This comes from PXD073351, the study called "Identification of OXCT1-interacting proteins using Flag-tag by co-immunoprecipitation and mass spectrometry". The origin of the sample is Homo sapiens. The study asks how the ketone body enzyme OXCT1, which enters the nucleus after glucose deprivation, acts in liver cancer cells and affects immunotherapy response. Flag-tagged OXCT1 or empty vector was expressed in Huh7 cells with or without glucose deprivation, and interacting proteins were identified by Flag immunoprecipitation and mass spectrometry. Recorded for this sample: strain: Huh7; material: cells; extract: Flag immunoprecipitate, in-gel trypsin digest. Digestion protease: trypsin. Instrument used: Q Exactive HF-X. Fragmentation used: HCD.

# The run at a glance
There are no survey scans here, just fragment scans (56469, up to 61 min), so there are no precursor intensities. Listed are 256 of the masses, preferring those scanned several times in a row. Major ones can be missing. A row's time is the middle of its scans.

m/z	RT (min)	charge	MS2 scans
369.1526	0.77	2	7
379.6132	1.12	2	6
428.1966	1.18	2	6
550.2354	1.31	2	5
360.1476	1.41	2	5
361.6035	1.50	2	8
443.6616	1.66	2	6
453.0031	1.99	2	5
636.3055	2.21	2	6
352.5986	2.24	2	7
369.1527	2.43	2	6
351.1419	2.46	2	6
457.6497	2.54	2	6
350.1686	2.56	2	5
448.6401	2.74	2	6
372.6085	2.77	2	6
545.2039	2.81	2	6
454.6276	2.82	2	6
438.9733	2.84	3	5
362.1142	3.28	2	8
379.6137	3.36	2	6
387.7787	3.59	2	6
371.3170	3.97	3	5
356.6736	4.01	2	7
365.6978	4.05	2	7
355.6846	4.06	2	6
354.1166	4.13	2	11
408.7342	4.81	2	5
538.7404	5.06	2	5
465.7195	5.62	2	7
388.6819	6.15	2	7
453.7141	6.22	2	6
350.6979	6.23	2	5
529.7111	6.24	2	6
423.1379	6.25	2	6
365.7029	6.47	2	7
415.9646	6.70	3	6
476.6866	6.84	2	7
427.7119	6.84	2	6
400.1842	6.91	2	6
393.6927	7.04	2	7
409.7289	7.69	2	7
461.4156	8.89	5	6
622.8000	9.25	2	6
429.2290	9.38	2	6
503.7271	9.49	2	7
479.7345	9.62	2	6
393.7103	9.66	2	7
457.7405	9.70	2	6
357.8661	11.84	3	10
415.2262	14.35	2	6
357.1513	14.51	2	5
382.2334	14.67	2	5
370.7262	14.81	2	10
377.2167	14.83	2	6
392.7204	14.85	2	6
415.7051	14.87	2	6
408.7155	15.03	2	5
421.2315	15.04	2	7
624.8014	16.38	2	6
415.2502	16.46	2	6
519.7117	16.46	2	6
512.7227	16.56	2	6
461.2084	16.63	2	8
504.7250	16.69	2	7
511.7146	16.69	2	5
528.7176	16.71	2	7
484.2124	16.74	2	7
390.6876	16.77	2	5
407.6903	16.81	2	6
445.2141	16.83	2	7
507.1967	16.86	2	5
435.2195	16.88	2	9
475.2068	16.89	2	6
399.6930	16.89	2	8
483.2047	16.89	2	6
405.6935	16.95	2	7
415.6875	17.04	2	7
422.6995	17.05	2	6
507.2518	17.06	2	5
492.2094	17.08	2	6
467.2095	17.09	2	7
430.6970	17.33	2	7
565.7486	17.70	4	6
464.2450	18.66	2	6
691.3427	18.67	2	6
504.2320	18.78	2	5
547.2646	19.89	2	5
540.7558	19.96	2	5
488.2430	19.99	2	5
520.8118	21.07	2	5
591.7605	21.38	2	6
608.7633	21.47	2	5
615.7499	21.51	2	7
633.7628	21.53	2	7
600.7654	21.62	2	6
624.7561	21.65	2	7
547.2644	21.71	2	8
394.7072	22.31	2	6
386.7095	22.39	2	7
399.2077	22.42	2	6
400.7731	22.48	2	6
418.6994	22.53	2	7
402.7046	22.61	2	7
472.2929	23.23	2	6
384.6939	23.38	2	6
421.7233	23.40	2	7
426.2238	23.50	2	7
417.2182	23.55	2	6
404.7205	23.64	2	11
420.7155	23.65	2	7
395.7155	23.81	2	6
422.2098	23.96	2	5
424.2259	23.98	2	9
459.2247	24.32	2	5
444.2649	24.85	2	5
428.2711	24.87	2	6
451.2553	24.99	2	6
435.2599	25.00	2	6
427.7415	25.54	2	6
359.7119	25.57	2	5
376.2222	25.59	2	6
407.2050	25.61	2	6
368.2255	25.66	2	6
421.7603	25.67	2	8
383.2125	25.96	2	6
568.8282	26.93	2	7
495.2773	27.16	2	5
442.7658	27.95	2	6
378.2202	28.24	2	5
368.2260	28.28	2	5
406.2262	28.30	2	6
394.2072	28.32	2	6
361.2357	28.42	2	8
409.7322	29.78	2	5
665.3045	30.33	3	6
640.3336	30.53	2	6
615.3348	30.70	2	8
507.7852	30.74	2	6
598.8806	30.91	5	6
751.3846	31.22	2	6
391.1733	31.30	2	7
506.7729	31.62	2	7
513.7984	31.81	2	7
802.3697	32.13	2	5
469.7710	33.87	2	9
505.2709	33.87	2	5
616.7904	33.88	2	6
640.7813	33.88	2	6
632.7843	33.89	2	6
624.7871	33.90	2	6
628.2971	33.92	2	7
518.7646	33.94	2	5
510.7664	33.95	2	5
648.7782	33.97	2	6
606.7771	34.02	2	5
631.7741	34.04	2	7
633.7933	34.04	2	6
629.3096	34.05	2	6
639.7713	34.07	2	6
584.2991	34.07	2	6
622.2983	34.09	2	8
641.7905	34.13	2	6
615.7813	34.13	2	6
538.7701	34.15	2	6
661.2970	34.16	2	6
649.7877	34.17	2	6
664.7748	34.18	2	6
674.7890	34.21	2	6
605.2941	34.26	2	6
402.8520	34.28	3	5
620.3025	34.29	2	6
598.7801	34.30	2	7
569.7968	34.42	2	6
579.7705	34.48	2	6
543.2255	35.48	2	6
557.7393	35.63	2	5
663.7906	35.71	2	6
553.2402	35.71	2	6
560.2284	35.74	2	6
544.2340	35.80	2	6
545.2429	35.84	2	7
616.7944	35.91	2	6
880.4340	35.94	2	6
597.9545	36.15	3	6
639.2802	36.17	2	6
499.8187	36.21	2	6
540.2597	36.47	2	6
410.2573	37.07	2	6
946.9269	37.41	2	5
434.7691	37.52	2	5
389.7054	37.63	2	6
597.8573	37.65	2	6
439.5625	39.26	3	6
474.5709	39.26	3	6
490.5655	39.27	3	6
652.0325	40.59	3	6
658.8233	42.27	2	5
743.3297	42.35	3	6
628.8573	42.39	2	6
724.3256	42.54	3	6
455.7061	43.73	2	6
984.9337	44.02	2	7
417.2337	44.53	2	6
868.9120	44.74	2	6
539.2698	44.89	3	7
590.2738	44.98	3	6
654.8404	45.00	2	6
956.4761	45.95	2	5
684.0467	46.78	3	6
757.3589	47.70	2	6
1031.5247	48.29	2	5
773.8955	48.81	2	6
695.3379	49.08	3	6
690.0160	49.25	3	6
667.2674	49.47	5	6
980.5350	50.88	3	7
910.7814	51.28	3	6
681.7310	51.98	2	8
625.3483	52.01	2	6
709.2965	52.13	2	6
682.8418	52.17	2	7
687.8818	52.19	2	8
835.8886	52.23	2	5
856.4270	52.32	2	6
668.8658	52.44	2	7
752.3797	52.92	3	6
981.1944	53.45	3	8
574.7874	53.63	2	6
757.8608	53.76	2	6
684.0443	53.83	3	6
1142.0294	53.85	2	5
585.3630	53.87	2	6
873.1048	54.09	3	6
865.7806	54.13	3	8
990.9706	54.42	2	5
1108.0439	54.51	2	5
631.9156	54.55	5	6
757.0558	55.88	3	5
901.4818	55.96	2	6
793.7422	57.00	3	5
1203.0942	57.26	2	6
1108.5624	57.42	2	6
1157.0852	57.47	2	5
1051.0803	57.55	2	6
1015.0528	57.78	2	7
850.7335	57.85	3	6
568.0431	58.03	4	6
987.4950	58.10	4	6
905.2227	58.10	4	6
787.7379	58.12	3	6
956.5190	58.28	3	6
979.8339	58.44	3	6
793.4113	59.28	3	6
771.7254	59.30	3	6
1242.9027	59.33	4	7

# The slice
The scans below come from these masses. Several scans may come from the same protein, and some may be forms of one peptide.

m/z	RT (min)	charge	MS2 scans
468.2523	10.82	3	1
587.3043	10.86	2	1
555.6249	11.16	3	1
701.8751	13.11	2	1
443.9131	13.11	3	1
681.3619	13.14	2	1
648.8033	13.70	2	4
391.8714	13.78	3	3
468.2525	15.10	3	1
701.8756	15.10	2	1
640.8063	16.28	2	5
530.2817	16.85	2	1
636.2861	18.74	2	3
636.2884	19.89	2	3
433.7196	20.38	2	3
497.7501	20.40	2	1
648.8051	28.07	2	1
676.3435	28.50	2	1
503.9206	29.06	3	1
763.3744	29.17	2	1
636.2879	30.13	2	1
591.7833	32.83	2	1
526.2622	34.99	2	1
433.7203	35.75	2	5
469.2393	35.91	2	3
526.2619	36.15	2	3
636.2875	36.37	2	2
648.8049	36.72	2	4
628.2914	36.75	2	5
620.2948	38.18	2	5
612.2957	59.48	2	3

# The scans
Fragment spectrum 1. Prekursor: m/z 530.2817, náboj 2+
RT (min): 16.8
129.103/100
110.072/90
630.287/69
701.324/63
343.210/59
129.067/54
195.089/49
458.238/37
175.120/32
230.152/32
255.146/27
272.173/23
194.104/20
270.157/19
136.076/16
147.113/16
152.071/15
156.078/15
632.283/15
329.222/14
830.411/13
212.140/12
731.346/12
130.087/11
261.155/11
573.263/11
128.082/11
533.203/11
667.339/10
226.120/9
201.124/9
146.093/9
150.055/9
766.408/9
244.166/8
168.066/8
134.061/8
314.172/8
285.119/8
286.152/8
Annotated peaks: 156.078 y1, 285.119 y2, 533.203 y4, 632.283 y5, 731.346 y6, 830.411 y7, 230.152 b2, 329.222 b3, 212.140 b2-H2O, 110.072 imm. H
Proposed peptide: TKVVVTM(ox)EH
Estimated confidence: 99%
Runners-up: none

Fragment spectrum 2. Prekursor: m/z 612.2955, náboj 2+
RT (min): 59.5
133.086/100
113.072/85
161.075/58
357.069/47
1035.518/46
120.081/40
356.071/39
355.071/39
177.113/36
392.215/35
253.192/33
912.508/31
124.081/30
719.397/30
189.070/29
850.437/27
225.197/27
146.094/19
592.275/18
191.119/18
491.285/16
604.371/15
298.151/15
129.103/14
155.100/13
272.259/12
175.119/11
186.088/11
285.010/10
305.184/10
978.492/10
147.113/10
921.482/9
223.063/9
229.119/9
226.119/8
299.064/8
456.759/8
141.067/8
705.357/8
Annotated peaks: 147.113 y1, 305.184 y3, 392.215 y4, 491.285 y5, 604.371 y6, 719.397 y7, 850.437 y8, 921.482 y9, 978.492 y10, 1035.518 y11, 189.070 b2, 129.103 y1-H2O, 161.075 a2, 186.088 internal-GGA
Proposed peptide: GMGGAMDLVSSAK
Estimated confidence: 99%
Runners-up: none

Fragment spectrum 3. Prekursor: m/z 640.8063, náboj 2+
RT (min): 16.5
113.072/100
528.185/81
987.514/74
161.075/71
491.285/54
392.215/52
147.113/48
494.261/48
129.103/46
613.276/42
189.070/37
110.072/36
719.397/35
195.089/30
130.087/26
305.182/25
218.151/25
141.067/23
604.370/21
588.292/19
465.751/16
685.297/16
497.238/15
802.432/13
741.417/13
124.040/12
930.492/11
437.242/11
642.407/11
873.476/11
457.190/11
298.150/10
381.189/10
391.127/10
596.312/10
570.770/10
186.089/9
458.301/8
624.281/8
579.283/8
Compared with scan 2, this peptide measures about 57.02 Da heavier. Recurring here: that scan's b2, y1, y3, y4, y5, y6 and y7.
Annotated peaks: 147.113 y1, 218.151 y2, 305.182 y3, 392.215 y4, 491.285 y5, 604.370 y6, 719.397 y7, 189.070 b2, 129.103 y1-H2O, 130.087 y1-NH3, 161.075 a2, 186.089 internal-GGA
Proposed peptide: GMGGAM(cam)DLVSSAK
Estimated confidence: 55%
Runners-up: (cam)-GMGGAMDLVSSAK [5%]

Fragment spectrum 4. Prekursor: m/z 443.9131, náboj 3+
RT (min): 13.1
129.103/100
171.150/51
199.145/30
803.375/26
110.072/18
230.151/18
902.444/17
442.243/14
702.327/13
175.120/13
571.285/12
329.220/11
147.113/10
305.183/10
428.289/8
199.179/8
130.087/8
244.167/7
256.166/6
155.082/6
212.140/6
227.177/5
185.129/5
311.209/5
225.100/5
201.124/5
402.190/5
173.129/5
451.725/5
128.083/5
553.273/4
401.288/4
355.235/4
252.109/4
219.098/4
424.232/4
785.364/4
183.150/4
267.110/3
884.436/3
Relative to scan 1, this peptide measures about 270.17 Da heavier. Shared peaks include that scan's b2 and b3. Moved by the same mass: that scan's y4 to 803.375 (y7 here), y5 to 902.444 (y8 here).
Annotated peaks: 147.113 y1, 305.183 y3, 442.243 y4, 571.285 y5, 702.327 y6, 803.375 y7, 402.190 y7++, 902.444 y8, 451.725 y8++, 230.151 b2, 329.220 b3, 428.289 b4, 129.103 y1-H2O, 130.087 y1-NH3, 201.124 y2-NH3, 424.232 y4-H2O, 553.273 y5-H2O, 785.364 y7-H2O, 884.436 y8-H2O, 212.140 b2-H2O, 311.209 b3-H2O, 171.150 internal-VV-CO, 199.145 internal-VV, 225.100 internal-HS, 267.110 internal-EH, 110.072 imm. H
Proposed peptide: TKVVVTMEHSAK
Estimated confidence: 99%
Runners-up: none

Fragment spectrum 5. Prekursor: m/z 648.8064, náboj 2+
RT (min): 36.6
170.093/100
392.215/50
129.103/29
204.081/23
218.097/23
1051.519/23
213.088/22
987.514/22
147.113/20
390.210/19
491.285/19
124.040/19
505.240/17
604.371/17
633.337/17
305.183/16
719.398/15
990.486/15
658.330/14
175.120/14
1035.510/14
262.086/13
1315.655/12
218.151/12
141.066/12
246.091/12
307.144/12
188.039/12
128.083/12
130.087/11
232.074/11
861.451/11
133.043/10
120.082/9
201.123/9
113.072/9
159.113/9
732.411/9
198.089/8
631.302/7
Annotated peaks: 147.113 y1, 218.151 y2, 305.183 y3, 392.215 y4, 491.285 y5, 604.371 y6, 719.398 y7, 1051.519 y11, 246.091 b2, 129.103 y1-H2O, 130.087 y1-NH3, 201.123 y2-NH3, 987.514 y11-CH4SO, 218.097 a2
Proposed peptide: (cam)-GMGGAM(ox)DLVSSAK
Estimated confidence: 35%
Runners-up: (cam)-GM(ox)GGAMDLVSSAK [30%]; GM(cam)GGAM(ox)DLVSSAK [10%]

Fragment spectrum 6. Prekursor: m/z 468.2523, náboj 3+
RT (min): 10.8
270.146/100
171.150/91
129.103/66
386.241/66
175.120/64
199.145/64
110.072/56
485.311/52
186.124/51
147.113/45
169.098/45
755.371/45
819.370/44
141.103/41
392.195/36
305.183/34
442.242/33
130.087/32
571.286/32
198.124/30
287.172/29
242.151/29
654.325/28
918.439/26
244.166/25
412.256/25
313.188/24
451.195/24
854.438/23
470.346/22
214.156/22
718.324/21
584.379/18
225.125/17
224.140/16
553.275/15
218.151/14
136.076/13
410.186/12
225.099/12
Relative to scan 4, this peptide measures about 73.02 Da heavier. Shared peaks include scan 4's y1, y3, y4 and y5.
Annotated peaks: 147.113 y1, 218.151 y2, 305.183 y3, 442.242 y4, 571.286 y5, 718.324 y6, 819.370 y7, 410.186 y7++, 918.439 y8, 287.172 b2, 386.241 b3, 485.311 b4, 584.379 b5, 129.103 y1-H2O, 130.087 y1-NH3, 553.275 y5-H2O, 654.325 y6-CH4SO, 755.371 y7-CH4SO, 854.438 y8-CH4SO, 270.146 b2-NH3, 171.150 internal-VV-CO, 199.145 internal-VV, 225.099 internal-HS, 110.072 imm. H
Proposed peptide: TK(cam)VVVTM(ox)EHSAK
Estimated confidence: 55%
Runners-up: (cam)-TKVVVTM(ox)EHSAK [20%]

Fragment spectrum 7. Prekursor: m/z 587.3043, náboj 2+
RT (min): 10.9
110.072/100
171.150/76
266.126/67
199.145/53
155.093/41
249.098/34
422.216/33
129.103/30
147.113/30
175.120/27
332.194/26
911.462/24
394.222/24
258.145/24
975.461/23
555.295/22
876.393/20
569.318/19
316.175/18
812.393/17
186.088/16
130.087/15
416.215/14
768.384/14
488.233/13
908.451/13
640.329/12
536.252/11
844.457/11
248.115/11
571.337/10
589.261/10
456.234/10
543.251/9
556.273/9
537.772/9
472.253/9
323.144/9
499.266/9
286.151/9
Annotated peaks: 147.113 y1, 499.266 y4, 876.393 y7, 975.461 y8, 488.233 y8++, 537.772 y9++, 199.145 b2, 129.103 y1-H2O, 130.087 y1-NH3, 812.393 y7-CH4SO, 911.462 y8-CH4SO, 456.234 y8-CH4SO++, 171.150 a2, 110.072 imm. H
Proposed peptide: VVVTM(ox)EH(cam)SAK
Estimated confidence: 70%
Runners-up: none

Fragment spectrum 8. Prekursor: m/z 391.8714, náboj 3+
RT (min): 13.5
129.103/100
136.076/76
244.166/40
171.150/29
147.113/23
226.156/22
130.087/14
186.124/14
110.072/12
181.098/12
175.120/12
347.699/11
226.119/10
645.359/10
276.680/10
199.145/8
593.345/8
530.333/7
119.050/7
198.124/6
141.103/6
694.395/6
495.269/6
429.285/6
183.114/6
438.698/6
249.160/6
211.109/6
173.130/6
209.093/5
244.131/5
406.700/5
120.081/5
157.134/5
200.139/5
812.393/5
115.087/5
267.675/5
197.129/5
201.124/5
Annotated peaks: none made
Proposed peptide: unidentified

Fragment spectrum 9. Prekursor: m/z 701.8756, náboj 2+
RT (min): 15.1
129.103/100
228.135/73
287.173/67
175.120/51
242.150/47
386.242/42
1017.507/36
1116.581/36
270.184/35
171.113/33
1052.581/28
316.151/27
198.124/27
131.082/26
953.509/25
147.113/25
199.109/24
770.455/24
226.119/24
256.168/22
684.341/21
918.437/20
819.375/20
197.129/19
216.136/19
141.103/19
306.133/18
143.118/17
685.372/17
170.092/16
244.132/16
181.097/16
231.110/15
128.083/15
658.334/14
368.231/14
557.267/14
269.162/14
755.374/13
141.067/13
Annotated peaks: 147.113 y1, 819.375 y7, 918.437 y8, 1017.507 y9, 1116.581 y10, 287.173 b2, 386.242 b3, 129.103 y1-H2O, 755.374 y7-CH4SO, 953.509 y9-CH4SO, 1052.581 y10-CH4SO, 269.162 b2-H2O, 368.231 b3-H2O
Proposed peptide: TK(cam)VVVTM(ox)EHSAK
Estimated confidence: 30%
Runners-up: (cam)-TKVVVTM(ox)EHSAK [5%]

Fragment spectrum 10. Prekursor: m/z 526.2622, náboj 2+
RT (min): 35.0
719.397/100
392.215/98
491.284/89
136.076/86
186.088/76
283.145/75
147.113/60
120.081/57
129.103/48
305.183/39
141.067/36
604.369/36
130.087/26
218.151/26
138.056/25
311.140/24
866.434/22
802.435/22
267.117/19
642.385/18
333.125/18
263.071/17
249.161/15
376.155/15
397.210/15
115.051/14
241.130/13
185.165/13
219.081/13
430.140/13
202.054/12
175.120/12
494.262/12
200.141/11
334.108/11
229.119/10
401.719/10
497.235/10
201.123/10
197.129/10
Against scan 2, the neutral mass is about 172.07 Da lighter. Shared peaks include that scan's y1, y3, y4, y5, y6 and y7.
Annotated peaks: 147.113 y1, 218.151 y2, 305.183 y3, 392.215 y4, 491.284 y5, 604.369 y6, 719.397 y7, 866.434 y8, 115.051 b2, 186.088 b3, 333.125 b4, 129.103 y1-H2O, 130.087 y1-NH3, 200.141 y2-H2O, 201.123 y2-NH3, 802.435 y8-CH4SO, 430.140 b5-H2O, 497.235 b6-CH4SO, 494.262 precursor-CH4SO++, 219.081 internal-AM(ox), 229.119 internal-DL, 263.071 internal-M(ox)D, 334.108 internal-AM(ox)D, 376.155 internal-M(ox)DL
Proposed peptide: GGAM(ox)DLVSSAK
Estimated confidence: 99%
Runners-up: none

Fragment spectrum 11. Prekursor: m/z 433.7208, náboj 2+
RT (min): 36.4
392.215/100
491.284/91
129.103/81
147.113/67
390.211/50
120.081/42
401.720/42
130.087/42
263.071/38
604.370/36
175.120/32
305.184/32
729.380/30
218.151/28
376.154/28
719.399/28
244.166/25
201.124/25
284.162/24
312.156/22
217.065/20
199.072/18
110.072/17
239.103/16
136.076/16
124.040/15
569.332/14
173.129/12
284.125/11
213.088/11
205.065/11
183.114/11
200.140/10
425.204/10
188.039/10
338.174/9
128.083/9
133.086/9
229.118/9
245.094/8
Relative to scan 10, the neutral mass is about 185.08 Da lighter. Shared peaks include scan 10's y1, y2, y3, y4, y5, y6 and y7.
Annotated peaks: 147.113 y1, 218.151 y2, 305.184 y3, 392.215 y4, 491.284 y5, 604.370 y6, 719.399 y7, 263.071 b2, 376.154 b3, 129.103 y1-H2O, 130.087 y1-NH3, 200.140 y2-H2O, 201.124 y2-NH3, 199.072 b2-CH4SO, 312.156 b3-CH4SO, 401.720 precursor-CH4SO++, 425.204 precursor-NH3++, 229.118 internal-DL
Proposed peptide: M(ox)DLVSSAK
Estimated confidence: 99%
Runners-up: none

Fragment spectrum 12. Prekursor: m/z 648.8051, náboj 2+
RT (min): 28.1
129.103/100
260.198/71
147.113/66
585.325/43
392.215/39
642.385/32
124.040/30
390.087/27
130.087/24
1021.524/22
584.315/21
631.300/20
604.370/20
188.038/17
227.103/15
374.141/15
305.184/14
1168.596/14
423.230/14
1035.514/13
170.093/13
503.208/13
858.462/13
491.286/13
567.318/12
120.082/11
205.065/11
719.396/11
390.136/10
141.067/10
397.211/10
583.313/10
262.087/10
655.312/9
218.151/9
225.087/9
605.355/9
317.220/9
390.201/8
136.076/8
Relative to scan 2, this peptide measures about 73.02 Da heavier. Shared peaks include that scan's y1, y3, y4, y5, y6 and y7. Shifted by that mass: that scan's b2 to 262.087 (b3 here).
Annotated peaks: 147.113 y1, 218.151 y2, 305.184 y3, 392.215 y4, 491.286 y5, 604.370 y6, 719.396 y7, 1035.514 y10, 205.065 b2, 262.087 b3, 129.103 y1-H2O, 130.087 y1-NH3, 141.067 b2-CH4SO
Proposed peptide: GM(ox)GGAM(cam)DLVSSAK
Estimated confidence: 55%
Runners-up: (cam)-GM(ox)GGAMDLVSSAK [10%]

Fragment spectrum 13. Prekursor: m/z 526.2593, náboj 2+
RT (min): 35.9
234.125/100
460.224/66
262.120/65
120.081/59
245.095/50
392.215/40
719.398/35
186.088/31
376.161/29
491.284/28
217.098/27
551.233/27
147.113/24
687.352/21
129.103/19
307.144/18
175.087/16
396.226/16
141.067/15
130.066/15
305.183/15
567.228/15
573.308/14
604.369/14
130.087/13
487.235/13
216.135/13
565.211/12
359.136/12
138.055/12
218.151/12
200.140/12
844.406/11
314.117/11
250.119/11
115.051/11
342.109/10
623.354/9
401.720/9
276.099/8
Same precursor as scan 10. Recurring here: that scan's b3, y1, y2, y3, y4, y5, y6 and y7.
Annotated peaks: 147.113 y1, 218.151 y2, 305.183 y3, 392.215 y4, 491.284 y5, 604.369 y6, 719.398 y7, 115.051 b2, 186.088 b3, 129.103 y1-H2O, 130.087 y1-NH3, 200.140 y2-H2O
Proposed peptide: GGAM(ox)DLVSSAK
Estimated confidence: 99%
Runners-up: none

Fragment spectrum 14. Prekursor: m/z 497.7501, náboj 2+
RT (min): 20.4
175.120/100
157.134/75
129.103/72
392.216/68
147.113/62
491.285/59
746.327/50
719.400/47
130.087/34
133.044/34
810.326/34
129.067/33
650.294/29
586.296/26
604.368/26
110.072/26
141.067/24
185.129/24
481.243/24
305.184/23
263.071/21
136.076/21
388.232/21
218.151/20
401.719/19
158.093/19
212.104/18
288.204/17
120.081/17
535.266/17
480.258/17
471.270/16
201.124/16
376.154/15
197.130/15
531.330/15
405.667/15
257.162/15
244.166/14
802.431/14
Relative to scan 13, this peptide measures about 57.02 Da lighter. Recurring here: scan 13's y1, y2, y3, y4, y5, y6 and y7. Moved by the same mass: scan 13's b3 to 129.067 (b2 here).
Annotated peaks: 147.113 y1, 218.151 y2, 305.184 y3, 392.216 y4, 491.285 y5, 604.368 y6, 719.400 y7, 129.067 b2, 129.103 y1-H2O, 130.087 y1-NH3, 201.124 y2-NH3, 802.431 y8-CH4SO, 212.104 b3-CH4SO, 376.154 internal-M(ox)DL
Proposed peptide: GAM(ox)DLVSSAK
Estimated confidence: 99%
Runners-up: none

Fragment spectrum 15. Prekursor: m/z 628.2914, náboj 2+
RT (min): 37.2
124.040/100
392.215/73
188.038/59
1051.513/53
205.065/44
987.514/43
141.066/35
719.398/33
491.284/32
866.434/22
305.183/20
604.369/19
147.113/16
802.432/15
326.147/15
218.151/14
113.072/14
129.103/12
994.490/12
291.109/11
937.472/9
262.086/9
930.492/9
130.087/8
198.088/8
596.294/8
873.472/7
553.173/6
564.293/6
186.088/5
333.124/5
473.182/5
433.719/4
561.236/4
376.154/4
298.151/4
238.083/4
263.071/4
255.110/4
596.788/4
Against scan 2, the neutral mass is about 31.99 Da heavier. The peaks in common include that scan's y1, y3, y4, y5, y6 and y7.
Annotated peaks: 147.113 y1, 218.151 y2, 305.183 y3, 392.215 y4, 491.284 y5, 604.369 y6, 719.398 y7, 866.434 y8, 433.719 y8++, 937.472 y9, 994.490 y10, 1051.513 y11, 205.065 b2, 262.086 b3, 129.103 y1-H2O, 130.087 y1-NH3, 802.432 y8-CH4SO, 873.472 y9-CH4SO, 930.492 y10-CH4SO, 987.514 y11-CH4SO, 141.066 b2-CH4SO, 198.088 b3-CH4SO, 255.110 b4-CH4SO, 326.147 b5-CH4SO, 473.182 b6-CH4SO, 186.088 internal-GGA, 263.071 internal-M(ox)D, 333.124 internal-M(ox)GGA, 376.154 internal-M(ox)DL
Proposed peptide: GM(ox)GGAM(ox)DLVSSAK
Estimated confidence: 99%
Runners-up: none

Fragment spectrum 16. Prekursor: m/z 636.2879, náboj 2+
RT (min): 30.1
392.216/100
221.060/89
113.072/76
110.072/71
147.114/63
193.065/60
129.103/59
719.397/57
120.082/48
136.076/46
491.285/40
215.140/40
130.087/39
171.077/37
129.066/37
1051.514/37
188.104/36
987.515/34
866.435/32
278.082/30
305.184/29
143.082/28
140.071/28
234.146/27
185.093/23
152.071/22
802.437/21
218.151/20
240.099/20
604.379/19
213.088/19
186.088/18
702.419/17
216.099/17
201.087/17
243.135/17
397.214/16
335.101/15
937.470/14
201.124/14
Relative to scan 15, the neutral mass is about 15.99 Da heavier. Shared peaks include scan 15's y2, y3, y4, y5, y7, y8, y9 and y11. Shifted by that mass: scan 15's b2 to 221.060, b3 to 278.082.
Annotated peaks: 147.114 y1, 218.151 y2, 305.184 y3, 392.216 y4, 491.285 y5, 719.397 y7, 866.435 y8, 937.470 y9, 1051.514 y11, 221.060 b2, 278.082 b3, 335.101 b4, 129.103 y1-H2O, 130.087 y1-NH3, 201.124 y2-NH3, 802.437 y8-CH4SO, 987.515 y11-CH4SO, 193.065 a2, 129.066 internal-GA, 186.088 internal-GGA
Proposed peptide: GM(diox)GGAM(ox)DLVSSAK
Estimated confidence: 90%
Runners-up: none

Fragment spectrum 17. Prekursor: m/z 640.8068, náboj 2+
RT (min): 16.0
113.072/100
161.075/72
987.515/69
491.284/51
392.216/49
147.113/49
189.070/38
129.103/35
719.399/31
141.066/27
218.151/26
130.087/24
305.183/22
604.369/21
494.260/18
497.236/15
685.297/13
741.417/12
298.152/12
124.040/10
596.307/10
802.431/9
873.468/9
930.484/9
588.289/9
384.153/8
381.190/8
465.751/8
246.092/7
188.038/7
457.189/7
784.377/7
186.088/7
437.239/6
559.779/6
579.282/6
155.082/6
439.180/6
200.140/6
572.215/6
Relative to scan 2, the neutral mass is about 57.02 Da heavier. The peaks in common include scan 2's b2, y1, y3, y4, y5, y6 and y7.
Annotated peaks: 147.113 y1, 218.151 y2, 305.183 y3, 392.216 y4, 491.284 y5, 604.369 y6, 719.399 y7, 189.070 b2, 246.092 b3, 129.103 y1-H2O, 130.087 y1-NH3, 200.140 y2-H2O, 161.075 a2, 186.088 internal-GGA
Proposed peptide: GMGGAM(cam)DLVSSAK
Estimated confidence: 55%
Runners-up: (cam)-GMGGAMDLVSSAK [10%]

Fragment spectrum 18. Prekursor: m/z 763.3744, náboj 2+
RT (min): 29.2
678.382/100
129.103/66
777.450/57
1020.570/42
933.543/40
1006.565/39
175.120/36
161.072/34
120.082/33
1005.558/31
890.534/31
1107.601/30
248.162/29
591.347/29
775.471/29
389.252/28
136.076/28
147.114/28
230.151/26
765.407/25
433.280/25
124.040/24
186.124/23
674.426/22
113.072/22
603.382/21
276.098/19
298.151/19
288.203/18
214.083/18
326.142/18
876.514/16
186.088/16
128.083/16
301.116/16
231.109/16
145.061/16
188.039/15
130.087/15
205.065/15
Annotated peaks: 147.114 y1, 248.162 y2, 433.280 y3, 591.347 y5, 678.382 y6, 777.450 y7, 890.534 y8, 1005.558 y9, 205.065 b2, 129.103 y1-H2O, 130.087 y1-NH3, 230.151 y2-H2O, 186.088 internal-GGA, 1006.565 y9 isotope
Proposed peptide: GM(ox)GGAMDLVSSAK(cam)TK
Estimated confidence: 80%
Runners-up: GMGGAM(ox)DLVSSAK(cam)TK [10%]

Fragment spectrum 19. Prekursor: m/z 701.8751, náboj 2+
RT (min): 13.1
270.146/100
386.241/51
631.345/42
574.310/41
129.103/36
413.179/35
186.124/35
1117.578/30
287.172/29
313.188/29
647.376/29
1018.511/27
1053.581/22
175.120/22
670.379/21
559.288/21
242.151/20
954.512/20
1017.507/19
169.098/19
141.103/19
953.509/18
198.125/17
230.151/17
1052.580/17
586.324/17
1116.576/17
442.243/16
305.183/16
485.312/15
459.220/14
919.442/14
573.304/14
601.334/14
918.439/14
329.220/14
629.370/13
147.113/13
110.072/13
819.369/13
Compared with scan 4, the neutral mass is about 73.02 Da heavier. The peaks in common include that scan's y1, y3 and y4.
Annotated peaks: 147.113 y1, 305.183 y3, 442.243 y4, 819.369 y7, 918.439 y8, 1017.507 y9, 1116.576 y10, 287.172 b2, 386.241 b3, 485.312 b4, 129.103 y1-H2O, 953.509 y9-CH4SO, 1052.580 y10-CH4SO, 270.146 b2-NH3, 110.072 imm. H, 919.442 y8 isotope, 954.512 y9-CH4SO isotope, 1053.581 y10-CH4SO isotope
Proposed peptide: TK(cam)VVVTM(ox)EHSAK
Estimated confidence: 65%
Runners-up: (cam)-TKVVVTM(ox)EHSAK [10%]

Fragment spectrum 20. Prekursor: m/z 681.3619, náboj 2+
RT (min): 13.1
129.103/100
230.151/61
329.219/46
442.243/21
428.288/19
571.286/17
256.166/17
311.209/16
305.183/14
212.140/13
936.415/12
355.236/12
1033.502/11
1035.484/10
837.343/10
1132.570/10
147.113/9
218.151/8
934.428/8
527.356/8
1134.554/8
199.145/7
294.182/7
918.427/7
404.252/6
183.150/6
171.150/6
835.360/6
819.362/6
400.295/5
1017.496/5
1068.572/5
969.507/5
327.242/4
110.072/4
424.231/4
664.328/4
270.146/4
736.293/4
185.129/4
Against scan 4, the neutral mass is about 31.99 Da heavier. The peaks in common include that scan's b2, b3, b4, y1, y3, y4 and y5. Shifted by that mass: scan 4's y7 to 835.360, y8 to 934.428.
Annotated peaks: 147.113 y1, 218.151 y2, 305.183 y3, 442.243 y4, 571.286 y5, 835.360 y7, 934.428 y8, 1033.502 y9, 1132.570 y10, 230.151 b2, 329.219 b3, 428.288 b4, 527.356 b5, 129.103 y1-H2O, 424.231 y4-H2O, 212.140 b2-H2O, 311.209 b3-H2O, 400.295 a4, 171.150 internal-VV-CO, 199.145 internal-VV, 327.242 internal-KVV, 110.072 imm. H
Proposed peptide: TKVVVTM(diox)EHSAK
Estimated confidence: 85%
Runners-up: none

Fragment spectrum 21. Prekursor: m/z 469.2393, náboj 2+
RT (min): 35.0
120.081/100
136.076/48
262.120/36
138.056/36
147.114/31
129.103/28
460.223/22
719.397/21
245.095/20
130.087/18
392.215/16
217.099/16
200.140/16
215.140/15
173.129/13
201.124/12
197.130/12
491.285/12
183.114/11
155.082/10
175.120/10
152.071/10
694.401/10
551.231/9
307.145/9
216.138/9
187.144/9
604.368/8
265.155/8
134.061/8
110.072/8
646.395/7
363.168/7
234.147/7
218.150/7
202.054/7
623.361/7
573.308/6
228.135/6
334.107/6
Relative to scan 14, this peptide measures about 57.02 Da lighter. Recurring here: scan 14's y1, y2, y4, y5, y6 and y7.
Annotated peaks: 147.114 y1, 218.150 y2, 392.215 y4, 491.285 y5, 604.368 y6, 719.397 y7, 334.107 b3, 129.103 y1-H2O, 130.087 y1-NH3, 200.140 y2-H2O, 201.124 y2-NH3, 155.082 b2-CH4SO
Proposed peptide: AM(ox)DLVSSAK
Estimated confidence: 99%
Runners-up: none

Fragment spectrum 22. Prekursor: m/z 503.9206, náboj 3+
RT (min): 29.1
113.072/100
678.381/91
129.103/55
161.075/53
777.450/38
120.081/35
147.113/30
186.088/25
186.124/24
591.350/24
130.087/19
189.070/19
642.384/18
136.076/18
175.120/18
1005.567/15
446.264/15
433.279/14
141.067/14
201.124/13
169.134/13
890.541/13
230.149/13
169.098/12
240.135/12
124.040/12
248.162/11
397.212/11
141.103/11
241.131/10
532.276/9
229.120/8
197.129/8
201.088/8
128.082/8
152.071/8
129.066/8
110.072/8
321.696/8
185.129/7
Compared with scan 2, this peptide measures about 286.16 Da heavier. Recurring here: scan 2's b2 and y1. Shifted by that mass: that scan's y3 to 591.350 (y5 here), y4 to 678.381 (y6 here), y5 to 777.450 (y7 here), y6 to 890.541 (y8 here), y7 to 1005.567 (y9 here).
Annotated peaks: 147.113 y1, 248.162 y2, 433.279 y3, 591.350 y5, 678.381 y6, 777.450 y7, 890.541 y8, 1005.567 y9, 189.070 b2, 129.103 y1-H2O, 130.087 y1-NH3, 230.149 y2-H2O, 161.075 a2, 129.066 internal-GA, 186.088 internal-GGA, 201.124 internal-DL-CO, 229.120 internal-DL
Proposed peptide: GMGGAMDLVSSAK(cam)TK
Estimated confidence: 90%
Runners-up: none

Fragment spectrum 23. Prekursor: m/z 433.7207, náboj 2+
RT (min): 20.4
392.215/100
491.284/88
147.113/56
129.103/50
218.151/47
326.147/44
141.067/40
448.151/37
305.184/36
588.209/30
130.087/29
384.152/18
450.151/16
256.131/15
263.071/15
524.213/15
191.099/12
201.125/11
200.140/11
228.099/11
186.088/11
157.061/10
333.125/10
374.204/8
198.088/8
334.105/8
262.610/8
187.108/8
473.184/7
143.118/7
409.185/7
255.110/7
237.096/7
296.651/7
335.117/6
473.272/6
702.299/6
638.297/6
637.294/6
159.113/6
Same precursor as scan 11, but 16 min earlier. Shared peaks include that scan's b2, y1, y2, y3, y4 and y5.
Annotated peaks: 147.113 y1, 218.151 y2, 305.184 y3, 392.215 y4, 491.284 y5, 263.071 b2, 129.103 y1-H2O, 130.087 y1-NH3, 200.140 y2-H2O, 201.125 y2-NH3, 374.204 y4-H2O, 473.272 y5-H2O, 159.113 internal-VS-CO, 187.108 internal-VS
Proposed peptide: M(ox)DLVSSAK
Estimated confidence: 99%
Runners-up: none

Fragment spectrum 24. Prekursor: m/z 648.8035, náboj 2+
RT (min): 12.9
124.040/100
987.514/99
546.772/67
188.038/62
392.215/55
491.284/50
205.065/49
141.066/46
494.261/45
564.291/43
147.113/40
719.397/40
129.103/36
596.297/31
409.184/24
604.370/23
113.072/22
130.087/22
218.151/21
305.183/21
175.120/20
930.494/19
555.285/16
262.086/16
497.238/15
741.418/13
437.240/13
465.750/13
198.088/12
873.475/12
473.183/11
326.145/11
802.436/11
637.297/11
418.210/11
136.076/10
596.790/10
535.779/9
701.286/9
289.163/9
Annotated peaks: none made
Proposed peptide: no confident match

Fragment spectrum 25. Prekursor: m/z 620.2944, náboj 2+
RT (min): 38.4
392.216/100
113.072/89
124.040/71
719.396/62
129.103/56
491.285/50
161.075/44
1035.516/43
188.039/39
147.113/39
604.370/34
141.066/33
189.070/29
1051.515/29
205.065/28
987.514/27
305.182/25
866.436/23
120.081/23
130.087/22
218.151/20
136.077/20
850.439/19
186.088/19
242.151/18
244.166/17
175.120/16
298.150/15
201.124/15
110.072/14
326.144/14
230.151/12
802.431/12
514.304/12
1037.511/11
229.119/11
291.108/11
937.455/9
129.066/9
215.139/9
Relative to scan 15, this peptide measures about 15.99 Da lighter. The peaks in common include that scan's b2, y1, y2, y3, y4, y5, y6 and y7. Moved by the same mass: that scan's y8 to 850.439, y11 to 1035.516.
Annotated peaks: 147.113 y1, 218.151 y2, 305.182 y3, 392.216 y4, 491.285 y5, 604.370 y6, 719.396 y7, 850.439 y8, 1035.516 y11, 205.065 b2, 129.103 y1-H2O, 130.087 y1-NH3, 201.124 y2-NH3, 141.066 b2-CH4SO, 186.088 internal-GGA
Proposed peptide: GM(ox)GGAMDLVSSAK
Estimated confidence: 75%
Runners-up: GMGGAM(ox)DLVSSAK [25%]

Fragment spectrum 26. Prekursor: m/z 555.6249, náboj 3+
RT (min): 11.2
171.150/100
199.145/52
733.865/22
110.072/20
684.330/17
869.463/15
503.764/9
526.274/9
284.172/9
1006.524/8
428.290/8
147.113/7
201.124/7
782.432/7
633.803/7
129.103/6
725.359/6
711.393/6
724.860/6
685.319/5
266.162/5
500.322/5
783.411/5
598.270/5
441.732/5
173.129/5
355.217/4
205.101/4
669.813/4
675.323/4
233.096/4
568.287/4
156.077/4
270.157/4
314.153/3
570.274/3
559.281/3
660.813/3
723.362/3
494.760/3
Annotated peaks: 147.113 y1, 284.172 y2, 526.274 y5, 711.393 y6, 782.432 y7, 869.463 y8, 1006.524 y9, 503.764 y9++, 568.287 y10++, 633.803 y11++, 684.330 y12++, 733.865 y13++, 199.145 b2, 129.103 y1-H2O, 266.162 y2-H2O, 494.760 y9-H2O++, 559.281 y10-H2O++, 675.323 y12-H2O++, 724.860 y13-H2O++, 171.150 a2, 173.129 internal-VT-CO, 201.124 internal-VT, 205.101 internal-TM-CO, 233.096 internal-TM, 110.072 imm. H, 725.359 y13-H2O++ isotope
Proposed peptide: VVVTMEHSAK(cam)GNAHK
Estimated confidence: 75%
Runners-up: none

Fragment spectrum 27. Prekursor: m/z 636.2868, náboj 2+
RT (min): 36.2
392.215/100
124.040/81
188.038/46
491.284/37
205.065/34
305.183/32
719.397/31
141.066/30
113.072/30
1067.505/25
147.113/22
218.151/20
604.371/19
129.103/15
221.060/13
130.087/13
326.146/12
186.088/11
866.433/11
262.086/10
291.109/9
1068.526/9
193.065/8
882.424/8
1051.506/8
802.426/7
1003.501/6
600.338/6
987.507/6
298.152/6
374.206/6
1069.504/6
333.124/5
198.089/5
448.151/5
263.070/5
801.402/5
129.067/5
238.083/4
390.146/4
The same precursor as scan 16, but 6 min later. A modification may sit on another residue here, which would move the fragments between the two sites. Recurring here: scan 16's y1, y2, y3, y4, y5 and y7.
Annotated peaks: 147.113 y1, 218.151 y2, 305.183 y3, 392.215 y4, 491.284 y5, 604.371 y6, 719.397 y7, 882.424 y8, 1067.505 y11, 205.065 b2, 262.086 b3, 390.146 b5, 129.103 y1-H2O, 130.087 y1-NH3, 374.206 y4-H2O, 141.066 b2-CH4SO, 198.089 b3-CH4SO, 326.146 b5-CH4SO, 129.067 internal-GA, 186.088 internal-GGA, 333.124 internal-M(ox)GGA
Proposed peptide: GM(ox)GGAM(diox)DLVSSAK
Estimated confidence: 90%
Runners-up: none

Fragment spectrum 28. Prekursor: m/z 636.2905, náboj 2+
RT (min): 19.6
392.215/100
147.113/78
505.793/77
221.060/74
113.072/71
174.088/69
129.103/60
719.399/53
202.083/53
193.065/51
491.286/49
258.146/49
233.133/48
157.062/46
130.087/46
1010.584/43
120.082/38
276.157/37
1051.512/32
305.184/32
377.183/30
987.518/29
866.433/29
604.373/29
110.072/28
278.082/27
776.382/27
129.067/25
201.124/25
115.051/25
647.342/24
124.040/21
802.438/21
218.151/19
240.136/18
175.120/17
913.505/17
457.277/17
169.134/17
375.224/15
The same precursor as scan 16, but 11 min earlier. The peaks in common include that scan's y1, y2, y3, y4, y5, y7, y8 and y11.
Annotated peaks: 147.113 y1, 218.151 y2, 305.184 y3, 392.215 y4, 491.286 y5, 604.373 y6, 719.399 y7, 866.433 y8, 1051.512 y11, 221.060 b2, 278.082 b3, 129.103 y1-H2O, 130.087 y1-NH3, 201.124 y2-NH3, 802.438 y8-CH4SO, 987.518 y11-CH4SO, 193.065 a2, 115.051 internal-GG, 129.067 internal-GA
Proposed peptide: GM(diox)GGAM(ox)DLVSSAK
Estimated confidence: 90%
Runners-up: none

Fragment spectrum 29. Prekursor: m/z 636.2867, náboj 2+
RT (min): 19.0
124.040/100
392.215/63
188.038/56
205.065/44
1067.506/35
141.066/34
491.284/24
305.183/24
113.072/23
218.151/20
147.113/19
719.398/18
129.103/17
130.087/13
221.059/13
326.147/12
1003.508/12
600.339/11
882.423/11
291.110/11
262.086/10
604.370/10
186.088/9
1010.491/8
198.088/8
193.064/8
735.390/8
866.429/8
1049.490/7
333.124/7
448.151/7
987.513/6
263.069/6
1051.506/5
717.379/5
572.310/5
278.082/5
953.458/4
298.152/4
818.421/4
Same precursor as scan 27, but 17 min earlier. Recurring here: scan 27's y2, y3, y4, y5, y6, y7, y8 and y11.
Annotated peaks: 147.113 y1, 218.151 y2, 305.183 y3, 392.215 y4, 491.284 y5, 604.370 y6, 719.398 y7, 882.423 y8, 953.458 y9, 1010.491 y10, 1067.506 y11, 205.065 b2, 262.086 b3, 129.103 y1-H2O, 130.087 y1-NH3, 1049.490 y11-H2O, 141.066 b2-CH4SO, 198.088 b3-CH4SO, 326.147 b5-CH4SO, 186.088 internal-GGA, 333.124 internal-M(ox)GGA
Proposed peptide: GM(ox)GGAM(diox)DLVSSAK
Estimated confidence: 90%
Runners-up: none

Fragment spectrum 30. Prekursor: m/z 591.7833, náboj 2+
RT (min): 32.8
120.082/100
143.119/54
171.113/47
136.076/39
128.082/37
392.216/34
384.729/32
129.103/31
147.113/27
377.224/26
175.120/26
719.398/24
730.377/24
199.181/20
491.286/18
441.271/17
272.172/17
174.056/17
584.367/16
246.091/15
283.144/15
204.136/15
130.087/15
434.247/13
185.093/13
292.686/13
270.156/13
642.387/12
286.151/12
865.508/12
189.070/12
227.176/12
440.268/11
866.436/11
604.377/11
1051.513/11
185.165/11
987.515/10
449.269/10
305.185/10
Relative to scan 15, this peptide measures about 73.02 Da lighter. Recurring here: scan 15's y1, y3, y4, y5, y6, y7, y8 and y11. Shifted by that mass: that scan's b3 to 189.070 (b2 here).
Annotated peaks: 147.113 y1, 305.185 y3, 392.216 y4, 491.286 y5, 604.377 y6, 719.398 y7, 866.436 y8, 1051.513 y11, 189.070 b2, 246.091 b3, 129.103 y1-H2O, 130.087 y1-NH3, 987.515 y11-CH4SO
Proposed peptide: MGGAM(ox)DLVSSAK
Estimated confidence: 99%
Runners-up: none

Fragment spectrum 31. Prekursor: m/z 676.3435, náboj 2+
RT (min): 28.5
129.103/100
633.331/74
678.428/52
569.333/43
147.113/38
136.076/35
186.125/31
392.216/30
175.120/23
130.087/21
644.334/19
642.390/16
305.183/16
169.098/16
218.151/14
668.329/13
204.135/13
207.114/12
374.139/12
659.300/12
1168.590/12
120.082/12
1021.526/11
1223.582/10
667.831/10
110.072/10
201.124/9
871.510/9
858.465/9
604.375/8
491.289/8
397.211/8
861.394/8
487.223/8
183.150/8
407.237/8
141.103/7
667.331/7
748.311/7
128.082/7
Against scan 2, this peptide measures about 128.10 Da heavier. Shared peaks include scan 2's y1, y3, y4, y5 and y6.
Annotated peaks: 147.113 y1, 218.151 y2, 305.183 y3, 392.216 y4, 491.289 y5, 604.375 y6, 1223.582 y13, 186.125 b2, 748.311 b8, 861.394 b9, 129.103 y1-H2O, 130.087 y1-NH3, 201.124 y2-NH3, 169.098 b2-NH3, 667.331 precursor-H2O++, 667.831 precursor-NH3++, 668.329 precursor-NH3++ isotope
Proposed peptide: KGMGGAMDLVSSAK
Estimated confidence: 99%
Runners-up: none

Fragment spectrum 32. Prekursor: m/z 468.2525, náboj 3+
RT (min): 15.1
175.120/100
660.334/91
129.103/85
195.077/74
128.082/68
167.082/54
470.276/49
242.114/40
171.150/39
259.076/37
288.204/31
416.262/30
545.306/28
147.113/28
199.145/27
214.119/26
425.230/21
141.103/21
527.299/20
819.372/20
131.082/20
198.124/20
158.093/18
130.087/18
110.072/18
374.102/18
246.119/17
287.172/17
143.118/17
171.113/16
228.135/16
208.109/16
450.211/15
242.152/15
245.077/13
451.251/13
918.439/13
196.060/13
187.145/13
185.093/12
Annotated peaks: 147.113 y1, 819.372 y7, 918.439 y8, 287.172 b2, 129.103 y1-H2O, 130.087 y1-NH3, 110.072 imm. H
Proposed peptide: TK(cam)VVVTM(ox)EHSAK
Estimated confidence: 35%
Runners-up: none

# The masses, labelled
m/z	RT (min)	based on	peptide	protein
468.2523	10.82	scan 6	TK(cam)VVVTM(ox)EHSAK (uncertain)	OXCT1, if the peptide is right
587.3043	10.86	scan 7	VVVTM(ox)EH(cam)SAK (uncertain)	OXCT1, if the peptide is right
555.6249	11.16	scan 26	VVVTMEHSAK(cam)GNAHK (uncertain)	OXCT1, if the peptide is right
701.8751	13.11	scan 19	TK(cam)VVVTM(ox)EHSAK (uncertain)	OXCT1, if the peptide is right
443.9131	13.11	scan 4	TKVVVTMEHSAK	OXCT1
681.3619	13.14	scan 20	TKVVVTM(diox)EHSAK	OXCT1
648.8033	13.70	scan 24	not assigned	-
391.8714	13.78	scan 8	not assigned	-
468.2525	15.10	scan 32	TK(cam)VVVTM(ox)EHSAK (only a guess)	OXCT1, if the peptide is right
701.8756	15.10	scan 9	TK(cam)VVVTM(ox)EHSAK (only a guess)	OXCT1, if the peptide is right
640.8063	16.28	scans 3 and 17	GMGGAM(cam)DLVSSAK (uncertain)	OXCT1, if the peptide is right
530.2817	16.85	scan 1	TKVVVTM(ox)EH	OXCT1
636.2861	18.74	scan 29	GM(ox)GGAM(diox)DLVSSAK	OXCT1
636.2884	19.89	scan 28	GM(diox)GGAM(ox)DLVSSAK	OXCT1
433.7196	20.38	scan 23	M(ox)DLVSSAK	OXCT1
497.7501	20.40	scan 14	GAM(ox)DLVSSAK	OXCT1
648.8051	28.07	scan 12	GM(ox)GGAM(cam)DLVSSAK (uncertain)	OXCT1, if the peptide is right
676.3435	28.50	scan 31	KGMGGAMDLVSSAK	OXCT1
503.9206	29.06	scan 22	GMGGAMDLVSSAK(cam)TK	OXCT1
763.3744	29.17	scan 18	GM(ox)GGAMDLVSSAK(cam)TK (site uncertain)	OXCT1
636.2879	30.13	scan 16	GM(diox)GGAM(ox)DLVSSAK	OXCT1
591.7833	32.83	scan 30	MGGAM(ox)DLVSSAK	OXCT1
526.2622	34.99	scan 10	GGAM(ox)DLVSSAK	OXCT1
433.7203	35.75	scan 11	M(ox)DLVSSAK	OXCT1
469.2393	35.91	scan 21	AM(ox)DLVSSAK	OXCT1
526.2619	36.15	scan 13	GGAM(ox)DLVSSAK	OXCT1
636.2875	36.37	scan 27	GM(ox)GGAM(diox)DLVSSAK	OXCT1
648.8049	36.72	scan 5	(cam)-GMGGAM(ox)DLVSSAK (only a guess)	OXCT1, if the peptide is right
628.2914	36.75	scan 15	GM(ox)GGAM(ox)DLVSSAK	OXCT1
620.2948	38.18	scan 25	GM(ox)GGAMDLVSSAK (site uncertain)	OXCT1
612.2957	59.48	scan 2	GMGGAMDLVSSAK	OXCT1

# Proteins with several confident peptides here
- Scans 1, 2, 4, 10, 11, 13, 14, 15, 16, 18, 20, 21, 22, 23, 25, 27, 28, 29, 30 and 31: 10 peptides of Succinyl-CoA:3-ketoacid coenzyme A transferase 1, mitochondrial (OXCT1, P55809). These scans cover residues 421-446 of its 520 residues. Scans 3, 5, 6, 7, 9, 12, 17, 19, 26 and 32 may belong here too.